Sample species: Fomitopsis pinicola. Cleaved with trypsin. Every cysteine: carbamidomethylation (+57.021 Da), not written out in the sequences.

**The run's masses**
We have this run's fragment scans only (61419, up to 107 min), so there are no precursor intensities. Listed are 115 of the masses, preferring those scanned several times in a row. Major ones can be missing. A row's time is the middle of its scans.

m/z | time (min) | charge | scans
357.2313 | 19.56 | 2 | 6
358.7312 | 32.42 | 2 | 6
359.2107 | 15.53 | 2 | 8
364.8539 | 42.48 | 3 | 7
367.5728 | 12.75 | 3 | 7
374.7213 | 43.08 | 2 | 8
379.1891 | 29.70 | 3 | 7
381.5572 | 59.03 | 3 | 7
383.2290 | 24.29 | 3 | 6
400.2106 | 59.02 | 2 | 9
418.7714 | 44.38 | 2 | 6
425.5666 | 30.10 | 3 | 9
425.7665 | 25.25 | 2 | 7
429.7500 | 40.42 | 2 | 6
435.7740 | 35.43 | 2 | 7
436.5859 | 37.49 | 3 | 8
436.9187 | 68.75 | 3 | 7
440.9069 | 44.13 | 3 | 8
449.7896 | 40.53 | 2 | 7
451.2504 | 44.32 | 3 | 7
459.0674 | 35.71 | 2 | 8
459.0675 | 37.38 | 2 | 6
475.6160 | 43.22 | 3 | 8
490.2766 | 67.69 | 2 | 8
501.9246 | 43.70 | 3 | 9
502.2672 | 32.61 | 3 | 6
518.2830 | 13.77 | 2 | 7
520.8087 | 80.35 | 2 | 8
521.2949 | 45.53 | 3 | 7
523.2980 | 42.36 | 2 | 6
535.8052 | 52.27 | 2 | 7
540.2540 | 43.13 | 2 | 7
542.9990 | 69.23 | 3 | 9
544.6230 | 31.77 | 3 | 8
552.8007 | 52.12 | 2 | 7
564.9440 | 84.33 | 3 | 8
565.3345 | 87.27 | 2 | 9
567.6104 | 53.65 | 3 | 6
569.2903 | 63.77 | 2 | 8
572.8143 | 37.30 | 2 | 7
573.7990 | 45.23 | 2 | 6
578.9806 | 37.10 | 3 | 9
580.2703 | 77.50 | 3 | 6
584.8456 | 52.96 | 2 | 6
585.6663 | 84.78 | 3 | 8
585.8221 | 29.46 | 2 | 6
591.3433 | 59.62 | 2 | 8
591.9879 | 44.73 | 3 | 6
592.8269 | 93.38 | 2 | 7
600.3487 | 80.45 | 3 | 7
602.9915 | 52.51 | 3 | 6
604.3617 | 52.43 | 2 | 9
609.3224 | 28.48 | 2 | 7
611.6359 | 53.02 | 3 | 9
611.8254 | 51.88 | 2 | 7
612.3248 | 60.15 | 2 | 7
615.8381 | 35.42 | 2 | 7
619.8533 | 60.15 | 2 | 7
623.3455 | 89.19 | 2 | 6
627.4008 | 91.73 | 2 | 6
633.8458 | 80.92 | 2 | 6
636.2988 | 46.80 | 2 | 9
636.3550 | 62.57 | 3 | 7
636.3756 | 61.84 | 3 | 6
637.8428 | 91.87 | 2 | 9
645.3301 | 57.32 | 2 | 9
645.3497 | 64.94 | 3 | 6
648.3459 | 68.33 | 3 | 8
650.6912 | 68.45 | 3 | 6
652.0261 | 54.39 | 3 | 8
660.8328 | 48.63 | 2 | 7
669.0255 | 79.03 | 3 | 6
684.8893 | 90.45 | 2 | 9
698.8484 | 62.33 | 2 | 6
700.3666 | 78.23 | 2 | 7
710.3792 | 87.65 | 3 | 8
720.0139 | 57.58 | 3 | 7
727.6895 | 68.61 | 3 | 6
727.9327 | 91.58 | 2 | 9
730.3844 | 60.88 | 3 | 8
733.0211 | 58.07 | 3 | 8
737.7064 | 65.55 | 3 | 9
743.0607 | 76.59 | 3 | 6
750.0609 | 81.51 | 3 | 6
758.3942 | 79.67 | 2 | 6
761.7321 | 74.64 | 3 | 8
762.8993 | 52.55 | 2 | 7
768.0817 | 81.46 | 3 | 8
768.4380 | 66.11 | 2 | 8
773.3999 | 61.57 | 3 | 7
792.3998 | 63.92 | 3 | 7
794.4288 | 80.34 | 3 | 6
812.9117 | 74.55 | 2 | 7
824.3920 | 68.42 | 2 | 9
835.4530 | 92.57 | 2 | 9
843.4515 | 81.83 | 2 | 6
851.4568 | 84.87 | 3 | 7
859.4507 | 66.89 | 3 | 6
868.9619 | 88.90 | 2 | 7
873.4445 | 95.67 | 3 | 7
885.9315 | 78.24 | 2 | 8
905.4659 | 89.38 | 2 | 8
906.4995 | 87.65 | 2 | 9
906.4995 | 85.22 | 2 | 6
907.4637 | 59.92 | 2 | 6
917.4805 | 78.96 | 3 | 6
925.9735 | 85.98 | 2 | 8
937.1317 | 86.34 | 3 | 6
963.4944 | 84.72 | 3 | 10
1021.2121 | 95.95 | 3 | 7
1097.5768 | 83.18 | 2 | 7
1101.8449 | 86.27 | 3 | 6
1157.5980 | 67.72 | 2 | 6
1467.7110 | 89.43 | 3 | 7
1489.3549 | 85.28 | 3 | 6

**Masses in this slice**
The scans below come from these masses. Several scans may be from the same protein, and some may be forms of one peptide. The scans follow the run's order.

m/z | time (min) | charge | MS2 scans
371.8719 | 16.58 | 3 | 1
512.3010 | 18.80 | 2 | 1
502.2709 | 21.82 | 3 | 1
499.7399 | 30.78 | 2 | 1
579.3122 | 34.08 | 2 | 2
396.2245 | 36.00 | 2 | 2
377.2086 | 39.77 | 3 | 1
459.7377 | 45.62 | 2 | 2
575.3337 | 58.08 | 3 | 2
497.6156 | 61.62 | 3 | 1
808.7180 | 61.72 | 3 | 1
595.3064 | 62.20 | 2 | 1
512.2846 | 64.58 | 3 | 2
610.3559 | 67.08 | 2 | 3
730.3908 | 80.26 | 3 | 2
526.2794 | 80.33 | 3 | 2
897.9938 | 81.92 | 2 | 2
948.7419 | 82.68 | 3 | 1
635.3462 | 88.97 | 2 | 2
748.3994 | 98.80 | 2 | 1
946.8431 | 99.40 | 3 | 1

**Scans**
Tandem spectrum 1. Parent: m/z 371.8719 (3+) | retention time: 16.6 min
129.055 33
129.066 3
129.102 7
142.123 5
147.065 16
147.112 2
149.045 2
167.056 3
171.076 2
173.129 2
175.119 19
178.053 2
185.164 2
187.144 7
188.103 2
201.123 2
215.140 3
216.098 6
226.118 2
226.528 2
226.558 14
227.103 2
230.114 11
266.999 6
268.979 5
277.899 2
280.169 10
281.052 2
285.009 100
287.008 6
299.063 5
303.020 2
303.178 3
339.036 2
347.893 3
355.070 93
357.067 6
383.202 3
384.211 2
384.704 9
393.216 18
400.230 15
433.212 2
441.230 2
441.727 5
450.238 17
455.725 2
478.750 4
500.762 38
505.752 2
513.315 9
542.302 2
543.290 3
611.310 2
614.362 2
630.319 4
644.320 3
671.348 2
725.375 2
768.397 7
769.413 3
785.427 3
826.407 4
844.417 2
Sequence: ITNPELRDR - 90%
Annotated peaks: y1 (175.119) | a2 (187.144) | b2 (215.140) | y4++ (280.169) | y6-H2O++ (384.211) | y6-NH3++ (384.704) | y6++ (393.216) | y7-H2O++ (441.230) | y7-NH3++ (441.727) | y7++ (450.238) | y8++ (500.762) | y4-NH3 (542.302) | int(PELRD) (611.310) | y5-NH3 (671.348) | y6-NH3 (768.397) | y6 (785.427)

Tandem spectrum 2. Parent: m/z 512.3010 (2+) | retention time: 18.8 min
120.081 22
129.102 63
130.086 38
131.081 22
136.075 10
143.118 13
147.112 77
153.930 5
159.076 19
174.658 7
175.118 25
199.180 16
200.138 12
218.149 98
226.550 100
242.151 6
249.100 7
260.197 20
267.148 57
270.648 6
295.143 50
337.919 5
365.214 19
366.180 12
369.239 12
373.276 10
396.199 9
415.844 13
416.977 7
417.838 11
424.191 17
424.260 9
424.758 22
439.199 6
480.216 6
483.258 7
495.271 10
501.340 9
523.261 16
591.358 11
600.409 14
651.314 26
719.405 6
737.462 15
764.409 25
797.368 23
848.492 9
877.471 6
Sequence: SAQHVQLLK - 99%
Annotated peaks: y1-H2O (129.102) | y1-NH3 (130.086) | a2 (131.081) | y1 (147.112) | b2 (159.076) | y2 (260.197) | y6++ (369.239) | y3 (373.276) | a4 (396.199) | b4 (424.191) | y7-NH3++ (424.758) | y4 (501.340) | b5 (523.261) | y5 (600.409) | b6 (651.314) | y6 (737.462) | b7 (764.409) | y7-NH3 (848.492) | b8 (877.471)

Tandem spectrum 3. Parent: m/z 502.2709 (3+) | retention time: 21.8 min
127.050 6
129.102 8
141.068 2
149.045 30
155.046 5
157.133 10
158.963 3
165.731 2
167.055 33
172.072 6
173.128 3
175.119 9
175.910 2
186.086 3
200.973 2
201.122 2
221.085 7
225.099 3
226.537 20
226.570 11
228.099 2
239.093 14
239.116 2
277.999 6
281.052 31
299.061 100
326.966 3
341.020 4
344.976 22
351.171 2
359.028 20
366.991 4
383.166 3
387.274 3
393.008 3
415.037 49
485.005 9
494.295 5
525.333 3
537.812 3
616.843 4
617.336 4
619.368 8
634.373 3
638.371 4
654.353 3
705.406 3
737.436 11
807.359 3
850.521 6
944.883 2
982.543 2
Sequence: GNTSASHIVNHLVR - 90%
Annotated peaks: b2-NH3 (155.046) | b2 (172.072) | y1 (175.119) | y3 (387.274) | y8++ (494.295) | y9++ (537.812) | y11++ (616.843) | y5 (638.371) | y6 (737.436) | y7 (850.521)

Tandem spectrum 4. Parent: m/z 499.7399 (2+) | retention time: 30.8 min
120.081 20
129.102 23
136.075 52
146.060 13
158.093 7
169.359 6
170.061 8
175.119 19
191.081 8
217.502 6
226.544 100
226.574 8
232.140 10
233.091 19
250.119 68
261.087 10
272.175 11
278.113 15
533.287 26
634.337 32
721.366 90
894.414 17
Sequence: NYSTGMLGR - 99%
Annotated peaks: Y immonium (136.075) | y1-NH3 (158.093) | y1 (175.119) | y2 (232.140) | a2 (250.119) | b2-NH3 (261.087) | b2 (278.113) | y5 (533.287) | y6 (634.337) | y7 (721.366)

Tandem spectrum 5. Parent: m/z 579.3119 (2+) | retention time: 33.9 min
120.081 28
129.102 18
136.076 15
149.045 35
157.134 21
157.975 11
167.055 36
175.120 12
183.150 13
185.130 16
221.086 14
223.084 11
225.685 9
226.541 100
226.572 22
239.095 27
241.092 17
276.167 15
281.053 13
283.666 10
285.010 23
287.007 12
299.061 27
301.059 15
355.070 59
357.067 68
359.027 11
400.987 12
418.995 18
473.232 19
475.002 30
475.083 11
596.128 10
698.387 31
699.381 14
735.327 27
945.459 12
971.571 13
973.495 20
Sequence: ALSSTPTDLPR - 40%
Annotated peaks: a2 (157.134) | y1 (175.120) | b2 (185.130) | y6 (698.387) | y9 (973.495)

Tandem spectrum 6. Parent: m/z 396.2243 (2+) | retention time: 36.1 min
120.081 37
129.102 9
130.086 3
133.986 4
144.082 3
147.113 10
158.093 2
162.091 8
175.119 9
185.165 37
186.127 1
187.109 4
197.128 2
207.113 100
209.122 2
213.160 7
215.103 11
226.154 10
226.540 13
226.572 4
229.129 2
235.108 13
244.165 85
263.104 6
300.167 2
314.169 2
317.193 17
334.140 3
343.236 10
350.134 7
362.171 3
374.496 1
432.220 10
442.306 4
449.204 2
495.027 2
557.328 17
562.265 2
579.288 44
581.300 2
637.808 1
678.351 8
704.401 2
Sequence: LVFDAAR - 99%
Annotated peaks: F immonium (120.081) | y1-NH3 (158.093) | y1 (175.119) | a2 (185.165) | b2 (213.160) | y2-NH3 (229.129) | y3-NH3 (300.167) | y3 (317.193) | int(FDA) (334.140) | int(VFD) (362.171) | y4 (432.220) | y5-NH3 (562.265) | y5 (579.288) | y6 (678.351)
Another precursor seems to contribute: SFDVVPK, 2+, precursor 396.22. Ions: y1 (147.113) | b2 (235.108) | y2 (244.165) | y3 (343.236) | b3 (350.134) | b4 (449.204) | y5 (557.328) | y6 (704.401)

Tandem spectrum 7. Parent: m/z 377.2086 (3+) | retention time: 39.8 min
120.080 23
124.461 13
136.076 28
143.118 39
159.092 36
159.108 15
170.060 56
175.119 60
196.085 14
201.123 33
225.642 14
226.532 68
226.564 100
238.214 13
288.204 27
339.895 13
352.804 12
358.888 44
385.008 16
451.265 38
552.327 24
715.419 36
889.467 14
Sequence: unidentified

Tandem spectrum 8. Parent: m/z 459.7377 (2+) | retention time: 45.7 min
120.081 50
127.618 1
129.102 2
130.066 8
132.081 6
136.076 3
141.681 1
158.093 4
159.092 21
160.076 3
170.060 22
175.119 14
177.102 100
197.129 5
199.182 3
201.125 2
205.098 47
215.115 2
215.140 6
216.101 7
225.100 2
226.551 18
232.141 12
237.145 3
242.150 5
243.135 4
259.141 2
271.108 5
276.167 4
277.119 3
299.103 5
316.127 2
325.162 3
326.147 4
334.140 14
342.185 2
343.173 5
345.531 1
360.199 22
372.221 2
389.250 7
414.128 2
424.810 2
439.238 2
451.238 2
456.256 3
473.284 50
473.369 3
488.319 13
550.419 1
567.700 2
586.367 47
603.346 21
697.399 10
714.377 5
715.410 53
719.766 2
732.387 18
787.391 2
Sequence: WEDVLTR - 99%
Annotated peaks: y1-NH3 (158.093) | W immonium (159.092) | y1 (175.119) | y2-NH3 (259.141) | y2 (276.167) | b2 (316.127) | y3-NH3 (372.221) | y3 (389.250) | y4 (488.319) | y5 (603.346) | y6-H2O (714.377) | y6 (732.387)
Another precursor seems to contribute: GFEIIQGR, 2+, precursor 460.25. Ions: b2 (205.098) | y2 (232.141) | b3 (334.140) | y3 (360.199) | y4 (473.284) | y5 (586.367) | y6 (715.410)

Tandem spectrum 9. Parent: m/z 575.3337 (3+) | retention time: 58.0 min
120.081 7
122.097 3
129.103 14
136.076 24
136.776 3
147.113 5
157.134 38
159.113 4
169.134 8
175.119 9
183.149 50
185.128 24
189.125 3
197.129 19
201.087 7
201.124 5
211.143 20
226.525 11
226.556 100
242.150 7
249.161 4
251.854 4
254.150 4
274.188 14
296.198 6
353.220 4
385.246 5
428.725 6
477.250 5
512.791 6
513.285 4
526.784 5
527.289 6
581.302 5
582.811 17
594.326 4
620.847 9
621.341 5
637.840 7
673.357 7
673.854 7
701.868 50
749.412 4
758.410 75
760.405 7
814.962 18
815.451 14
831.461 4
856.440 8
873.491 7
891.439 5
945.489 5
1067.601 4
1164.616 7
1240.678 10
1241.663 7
Sequence: IALSVPVVNAHTHPVVA - 85%
Annotated peaks: a2 (157.134) | b2 (185.128) | y2 (189.125) | b4 (385.246) | y12++ (620.847) | y7 (760.405) | y8 (831.461) | y9 (945.489) | y12 (1240.678)

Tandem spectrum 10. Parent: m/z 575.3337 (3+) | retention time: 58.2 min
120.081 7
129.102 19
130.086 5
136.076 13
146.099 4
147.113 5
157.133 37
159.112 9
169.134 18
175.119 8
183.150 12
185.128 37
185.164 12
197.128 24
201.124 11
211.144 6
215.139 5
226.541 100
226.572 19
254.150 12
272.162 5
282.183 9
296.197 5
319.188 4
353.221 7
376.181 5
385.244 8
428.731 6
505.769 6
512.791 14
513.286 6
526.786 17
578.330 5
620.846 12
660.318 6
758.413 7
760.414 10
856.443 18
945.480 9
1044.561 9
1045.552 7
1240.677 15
Same precursor as scan 9 and at about the same time. The peaks in common include that scan's b2, b4, y7, y9, y12 and y12++.
Sequence: IALSVPVVNAHTHPVVA - 90%
Annotated peaks: a2 (157.133) | b2 (185.128) | int(ALS-H2O) (254.150) | int(ALS) (272.162) | int(VPV) (296.197) | b4 (385.244) | y12++ (620.846) | y7 (760.414) | y9 (945.480) | y10 (1044.561) | y12 (1240.677)

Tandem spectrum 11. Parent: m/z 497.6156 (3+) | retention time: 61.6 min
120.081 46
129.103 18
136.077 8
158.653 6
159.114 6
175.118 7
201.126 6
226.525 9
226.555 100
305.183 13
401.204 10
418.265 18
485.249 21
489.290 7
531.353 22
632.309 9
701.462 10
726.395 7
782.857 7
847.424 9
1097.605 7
Sequence: DRAAAFGTGLILSAK - 90%
Annotated peaks: F immonium (120.081) | y1-H2O (129.103) | y2-NH3 (201.126) | y3 (305.183) | y4 (418.265) | b5 (485.249) | y5 (531.353) | b6 (632.309) | y7 (701.462)

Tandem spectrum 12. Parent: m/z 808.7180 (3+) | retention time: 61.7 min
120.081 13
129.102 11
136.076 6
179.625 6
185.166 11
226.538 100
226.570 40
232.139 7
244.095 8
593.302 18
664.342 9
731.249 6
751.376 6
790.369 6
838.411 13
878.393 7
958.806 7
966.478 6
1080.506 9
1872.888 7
Sequence: IAIDNHPYICFGGQSSAPYSAR - 90%
Annotated peaks: F immonium (120.081) | Y immonium (136.076) | y5 (593.302) | b6 (664.342) | y7 (751.376) | y8 (838.411) | y9 (966.478) | y11 (1080.506)

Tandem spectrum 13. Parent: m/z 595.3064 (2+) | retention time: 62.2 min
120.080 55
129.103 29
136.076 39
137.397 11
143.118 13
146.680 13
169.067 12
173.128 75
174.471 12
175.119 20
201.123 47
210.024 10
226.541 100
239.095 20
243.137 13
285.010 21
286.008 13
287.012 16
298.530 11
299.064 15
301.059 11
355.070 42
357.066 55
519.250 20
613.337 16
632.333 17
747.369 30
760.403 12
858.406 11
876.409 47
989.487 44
Sequence: SIIEDLASEGR - 99%
Annotated peaks: a2 (173.128) | y1 (175.119) | b2 (201.123) | y5 (519.250) | y6 (632.333) | y7 (747.369) | y8-H2O (858.406) | y8 (876.409) | y9 (989.487)

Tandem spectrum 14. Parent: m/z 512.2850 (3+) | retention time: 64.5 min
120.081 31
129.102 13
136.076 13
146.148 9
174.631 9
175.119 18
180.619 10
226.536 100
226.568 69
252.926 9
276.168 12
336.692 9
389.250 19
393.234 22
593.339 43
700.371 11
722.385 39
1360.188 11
Sequence: HKYASLLEGFLTR - 95%
Annotated peaks: F immonium (120.081) | Y immonium (136.076) | y1 (175.119) | y2 (276.168) | y3 (389.250) | y5 (593.339) | b6 (700.371) | y6 (722.385)

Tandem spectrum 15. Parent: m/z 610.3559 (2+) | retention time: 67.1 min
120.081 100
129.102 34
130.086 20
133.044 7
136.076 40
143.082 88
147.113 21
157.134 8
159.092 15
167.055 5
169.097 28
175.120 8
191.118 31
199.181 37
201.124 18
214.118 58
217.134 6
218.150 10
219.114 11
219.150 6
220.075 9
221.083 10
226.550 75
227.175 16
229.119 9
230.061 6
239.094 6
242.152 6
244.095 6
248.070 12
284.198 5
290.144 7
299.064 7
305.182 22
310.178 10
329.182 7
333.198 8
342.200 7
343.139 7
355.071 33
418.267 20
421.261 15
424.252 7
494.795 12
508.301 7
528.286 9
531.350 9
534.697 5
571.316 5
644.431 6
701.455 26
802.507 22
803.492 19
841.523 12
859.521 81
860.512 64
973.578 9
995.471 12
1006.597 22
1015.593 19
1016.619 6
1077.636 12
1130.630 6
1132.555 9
Relative to scan 11, the neutral mass is about 271.13 Da lighter. Recurring here: that scan's y3, y4, y5 and y7. Moved by the same mass: scan 11's b5 to 214.118 (b3 here).
Sequence: AAAFGTGLILSAK - 99%
Annotated peaks: F immonium (120.081) | y1-H2O (129.102) | y1-NH3 (130.086) | b2 (143.082) | y1 (147.113) | int(AF-CO) (191.118) | int(LI-CO) (199.181) | y2-NH3 (201.124) | b3 (214.118) | y2 (218.150) | int(AF) (219.114) | int(LI) (227.175) | int(GLI) (284.198) | y3 (305.182) | int(GTGL) (329.182) | y4 (418.267) | y9-H2O++ (421.261) | y10-H2O++ (494.795) | y5 (531.350) | y6 (644.431) | y7 (701.455) | y8 (802.507) | y9-H2O (841.523) | y9 (859.521) | y10 (1006.597) | y11 (1077.636)

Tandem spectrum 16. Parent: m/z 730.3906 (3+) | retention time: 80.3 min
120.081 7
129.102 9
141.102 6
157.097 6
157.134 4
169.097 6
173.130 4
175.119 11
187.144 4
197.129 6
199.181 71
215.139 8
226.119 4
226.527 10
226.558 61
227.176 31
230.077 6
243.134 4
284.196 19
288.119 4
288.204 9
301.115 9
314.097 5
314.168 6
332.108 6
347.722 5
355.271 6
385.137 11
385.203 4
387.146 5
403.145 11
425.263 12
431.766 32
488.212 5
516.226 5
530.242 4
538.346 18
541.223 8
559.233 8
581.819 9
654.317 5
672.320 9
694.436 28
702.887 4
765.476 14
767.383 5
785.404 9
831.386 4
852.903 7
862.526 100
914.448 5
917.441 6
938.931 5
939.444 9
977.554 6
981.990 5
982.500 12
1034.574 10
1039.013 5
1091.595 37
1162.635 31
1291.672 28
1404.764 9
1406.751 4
Sequence: LLGVDDTAIEAGGDPAGVLHIR - 99%
Annotated peaks: int(GV-CO) (129.102) | int(PA-CO) (141.102) | int(GV) (157.097) | int(PA) (169.097) | y1 (175.119) | a2 (199.181) | int(IE-CO) (215.139) | int(PAG) (226.119) | b2 (227.176) | int(GGD) (230.077) | int(IE) (243.134) | b3 (284.196) | int(DTA) (288.119) | y2 (288.204) | int(AGGD) (301.115) | int(DDT-H2O) (314.097) | int(DDT) (332.108) | y6++ (347.722) | int(DDTA) (403.145) | y3 (425.263) | y8++ (431.766) | y4 (538.346) | y12++ (581.819) | y6 (694.436) | y14++ (702.887) | y7 (765.476) | b8 (785.404) | y8 (862.526) | y9 (977.554) | y20++ (981.990) | y10 (1034.574) | y11 (1091.595) | y12 (1162.635) | y13 (1291.672) | y14 (1404.764)

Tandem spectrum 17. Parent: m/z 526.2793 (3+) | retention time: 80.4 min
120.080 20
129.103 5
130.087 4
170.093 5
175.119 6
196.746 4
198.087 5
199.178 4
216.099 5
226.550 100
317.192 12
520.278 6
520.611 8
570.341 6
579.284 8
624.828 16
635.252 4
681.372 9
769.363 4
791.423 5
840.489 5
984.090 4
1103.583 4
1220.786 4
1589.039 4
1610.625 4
Relative to scan 6, the neutral mass is about 785.38 Da heavier. The peaks in common include scan 6's y1, y3 and y5.
Sequence: QSLWDRLVFDAAR - 90%
Annotated peaks: F immonium (120.080) | y1 (175.119) | b2-H2O (198.087) | b2 (216.099) | y3 (317.192) | p-H2O+++ (520.278) | p-NH3+++ (520.611) | y5 (579.284) | y10++ (624.828) | y11++ (681.372) | b6-NH3 (769.363)

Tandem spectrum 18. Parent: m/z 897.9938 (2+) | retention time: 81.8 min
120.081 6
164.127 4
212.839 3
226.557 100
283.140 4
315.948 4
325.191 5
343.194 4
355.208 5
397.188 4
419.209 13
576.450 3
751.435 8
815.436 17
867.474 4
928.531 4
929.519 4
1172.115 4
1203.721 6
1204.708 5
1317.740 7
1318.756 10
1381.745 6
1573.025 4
Sequence: AAISAGGPIELPSLVPM[Oxidation]R - 90%
Annotated peaks: int(AGGP) (283.140) | b4-H2O (325.191) | b4 (343.194) | y3-CH4SO (355.208) | y3 (419.209) | y7 (815.436) | b10 (867.474) | y8 (928.531) | y13 (1381.745)

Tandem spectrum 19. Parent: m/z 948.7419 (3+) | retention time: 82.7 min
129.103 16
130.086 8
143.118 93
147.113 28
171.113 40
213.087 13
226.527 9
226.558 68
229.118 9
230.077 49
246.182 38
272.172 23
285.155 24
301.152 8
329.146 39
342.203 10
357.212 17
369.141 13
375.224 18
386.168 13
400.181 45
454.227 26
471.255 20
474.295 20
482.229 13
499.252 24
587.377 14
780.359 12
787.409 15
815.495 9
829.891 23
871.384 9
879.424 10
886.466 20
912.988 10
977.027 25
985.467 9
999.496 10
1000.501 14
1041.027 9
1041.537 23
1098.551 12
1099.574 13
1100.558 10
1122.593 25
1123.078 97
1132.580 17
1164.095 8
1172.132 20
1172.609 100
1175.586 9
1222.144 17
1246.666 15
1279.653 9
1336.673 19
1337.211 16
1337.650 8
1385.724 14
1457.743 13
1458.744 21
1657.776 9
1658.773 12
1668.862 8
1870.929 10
Sequence: no peptide assigned
Some peaks fit a peptide that may have been co-isolated: GINDVVYEQRPIPDISDDEVLVEVK, 3+, precursor 947.82. Ions: y1 (147.113) | b2 (171.113) | y2 (246.182) | b3 (285.155) | y3 (375.224) | b4 (400.181) | y4 (474.295) | b5 (499.252) | y5 (587.377) | y10 (1132.580) | y13 (1457.743)

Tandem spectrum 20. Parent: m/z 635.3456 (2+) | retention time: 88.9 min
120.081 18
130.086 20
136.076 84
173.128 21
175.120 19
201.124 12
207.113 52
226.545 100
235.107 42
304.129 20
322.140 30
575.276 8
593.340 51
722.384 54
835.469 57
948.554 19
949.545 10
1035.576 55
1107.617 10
Against scan 14, the neutral mass is about 265.16 Da lighter. Shared peaks include that scan's y1, y5 and y6.
Sequence: YASLLEGFLTR - 99%
Annotated peaks: F immonium (120.081) | Y immonium (136.076) | int(SL-CO) (173.128) | y1 (175.120) | int(SL) (201.124) | a2 (207.113) | b2 (235.107) | b3-H2O (304.129) | b3 (322.140) | y5 (593.340) | y6 (722.384) | y7 (835.469) | y8 (948.554) | y9 (1035.576)

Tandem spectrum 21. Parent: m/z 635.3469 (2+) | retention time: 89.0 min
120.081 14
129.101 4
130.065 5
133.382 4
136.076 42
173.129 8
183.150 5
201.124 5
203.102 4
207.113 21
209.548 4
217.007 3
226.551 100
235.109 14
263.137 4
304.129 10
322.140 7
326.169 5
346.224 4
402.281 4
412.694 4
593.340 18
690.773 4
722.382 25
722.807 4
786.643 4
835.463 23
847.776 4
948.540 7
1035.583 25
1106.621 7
The same precursor as scan 20 and at about the same time. Shared peaks include that scan's b2, b3, y5, y6, y7 and y9.
Sequence: YASLLEGFLTR - 99%
Annotated peaks: F immonium (120.081) | Y immonium (136.076) | int(SL-CO) (173.129) | int(SL) (201.124) | a2 (207.113) | b2 (235.109) | b3-H2O (304.129) | b3 (322.140) | y5 (593.340) | y6 (722.382) | y7 (835.463) | y9 (1035.583) | y10 (1106.621)

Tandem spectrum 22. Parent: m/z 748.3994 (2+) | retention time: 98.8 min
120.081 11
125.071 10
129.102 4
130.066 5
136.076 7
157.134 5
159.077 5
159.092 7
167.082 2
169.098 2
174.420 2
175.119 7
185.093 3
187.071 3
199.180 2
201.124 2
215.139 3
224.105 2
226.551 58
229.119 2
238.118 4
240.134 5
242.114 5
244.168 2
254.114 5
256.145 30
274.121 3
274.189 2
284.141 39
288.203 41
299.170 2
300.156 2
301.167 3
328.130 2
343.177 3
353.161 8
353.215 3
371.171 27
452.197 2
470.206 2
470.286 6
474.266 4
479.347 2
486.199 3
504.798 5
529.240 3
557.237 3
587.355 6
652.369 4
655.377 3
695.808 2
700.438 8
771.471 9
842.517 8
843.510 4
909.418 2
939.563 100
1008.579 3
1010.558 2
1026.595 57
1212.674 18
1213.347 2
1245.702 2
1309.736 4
Sequence: DAPWSPAALLADLR - 99%
Annotated peaks: a2 (159.077) | W immonium (159.092) | int(SP-H2O) (167.082) | int(AP) (169.098) | y1 (175.119) | int(SP) (185.093) | b2 (187.071) | int(DL-CO) (201.124) | int(DL) (229.119) | int(PAA) (240.134) | int(PW-CO) (256.145) | int(WS) (274.121) | int(PW) (284.141) | y2 (288.203) | int(LAD) (300.156) | int(PWS-H2O) (353.161) | int(PWS) (371.171) | b4-H2O (452.197) | b4 (470.206) | y9++ (470.286) | y4 (474.266) | y10-H2O++ (504.798) | a5 (529.240) | b5 (557.237) | y5 (587.355) | y12++ (655.377) | y6 (700.438) | y7 (771.471) | y8 (842.517) | y9 (939.563) | y10-H2O (1008.579) | y10 (1026.595) | y11 (1212.674) | y12 (1309.736)

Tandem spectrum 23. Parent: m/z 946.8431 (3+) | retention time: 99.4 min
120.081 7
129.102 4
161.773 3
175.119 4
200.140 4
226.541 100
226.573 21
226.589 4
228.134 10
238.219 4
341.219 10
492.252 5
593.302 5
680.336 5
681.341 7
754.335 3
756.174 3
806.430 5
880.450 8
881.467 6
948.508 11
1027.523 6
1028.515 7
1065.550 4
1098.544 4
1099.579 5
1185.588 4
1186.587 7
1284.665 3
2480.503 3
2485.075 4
Sequence: NLLPLSNAISSLDTIVSAFSLSTPYGR as its M+2 isotope - 90%
Annotated peaks: F immonium (120.081) | y1 (175.119) | a2 (200.140) | b2 (228.134) | b3 (341.219) | y4 (492.252) | y5 (593.302) | y6 (680.336) | y6 M+1 (681.341) | y8 (880.450) | y9 (1027.523) | y11 (1185.588) | y11 M+1 (1186.587) | y12 (1284.665)

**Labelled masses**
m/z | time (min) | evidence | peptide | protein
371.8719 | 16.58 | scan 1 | ITNPELRDR | AMP-dependent synthetase/ligase domain-containing protein (S8FPD4)
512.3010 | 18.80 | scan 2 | SAQHVQLLK | AMP-dependent synthetase/ligase domain-containing protein (S8FPD4)
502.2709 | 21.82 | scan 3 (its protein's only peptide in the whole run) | GNTSASHIVNHLVR | Upf1 domain-containing protein (A0A165QYA4) (rests on one peptide)
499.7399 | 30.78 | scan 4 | NYSTGMLGR | AMP-dependent synthetase/ligase domain-containing protein (S8FPD4)
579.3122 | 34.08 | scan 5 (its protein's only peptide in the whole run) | ALSSTPTDLPR (only a guess) | Armadillo-like helical domain-containing protein (S8EE44), if the peptide is right (rests on one peptide)
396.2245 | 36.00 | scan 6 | LVFDAAR | AMP-dependent synthetase/ligase domain-containing protein (S8FPD4)
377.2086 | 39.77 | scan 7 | no label | -
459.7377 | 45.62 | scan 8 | WEDVLTR | AMP-dependent synthetase/ligase domain-containing protein (S8FPD4)
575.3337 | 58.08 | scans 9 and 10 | IALSVPVVNAHTHPVVA | AMP-dependent synthetase/ligase domain-containing protein (S8FPD4)
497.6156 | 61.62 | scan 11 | DRAAAFGTGLILSAK | AMP-dependent synthetase/ligase domain-containing protein (S8FPD4)
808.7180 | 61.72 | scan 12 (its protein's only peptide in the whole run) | IAIDNHPYICFGGQSSAPYSAR | glucan 1,3-beta-glucosidase (S8EPL6) (rests on one peptide)
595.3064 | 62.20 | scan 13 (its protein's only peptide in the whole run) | SIIEDLASEGR | Palmitoyltransferase (S8DUF3) (rests on one peptide)
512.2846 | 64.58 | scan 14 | HKYASLLEGFLTR | AMP-dependent synthetase/ligase domain-containing protein (S8FPD4)
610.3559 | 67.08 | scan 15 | AAAFGTGLILSAK | AMP-dependent synthetase/ligase domain-containing protein (S8FPD4)
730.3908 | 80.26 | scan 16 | LLGVDDTAIEAGGDPAGVLHIR | AMP-dependent synthetase/ligase domain-containing protein (S8FPD4)
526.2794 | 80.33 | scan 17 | QSLWDRLVFDAAR | AMP-dependent synthetase/ligase domain-containing protein (S8FPD4)
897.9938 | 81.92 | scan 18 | AAISAGGPIELPSLVPM[Oxidation]R | AMP-dependent synthetase/ligase domain-containing protein (S8FPD4)
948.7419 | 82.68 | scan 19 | no label | -
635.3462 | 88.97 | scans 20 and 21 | YASLLEGFLTR | AMP-dependent synthetase/ligase domain-containing protein (S8FPD4)
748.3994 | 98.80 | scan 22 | DAPWSPAALLADLR | AMP-dependent synthetase/ligase domain-containing protein (S8FPD4)
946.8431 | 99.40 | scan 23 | NLLPLSNAISSLDTIVSAFSLSTPYGR as its M+2 isotope | AMP-dependent synthetase/ligase domain-containing protein (S8FPD4)

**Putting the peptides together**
- Scans 1, 2, 4, 6, 8, 9, 10, 11, 14, 15, 16, 17, 18, 20, 21, 22 and 23: 15 peptides of AMP-dependent synthetase/ligase domain-containing protein (FOMPIDRAFT_1023925, S8FPD4, Fomitopsis schrenkii). These scans cover residues 61-69, 100-121, 213-228, 277-303, 334-347, 391-416, 429-463 and 513-534 of its 581 residues.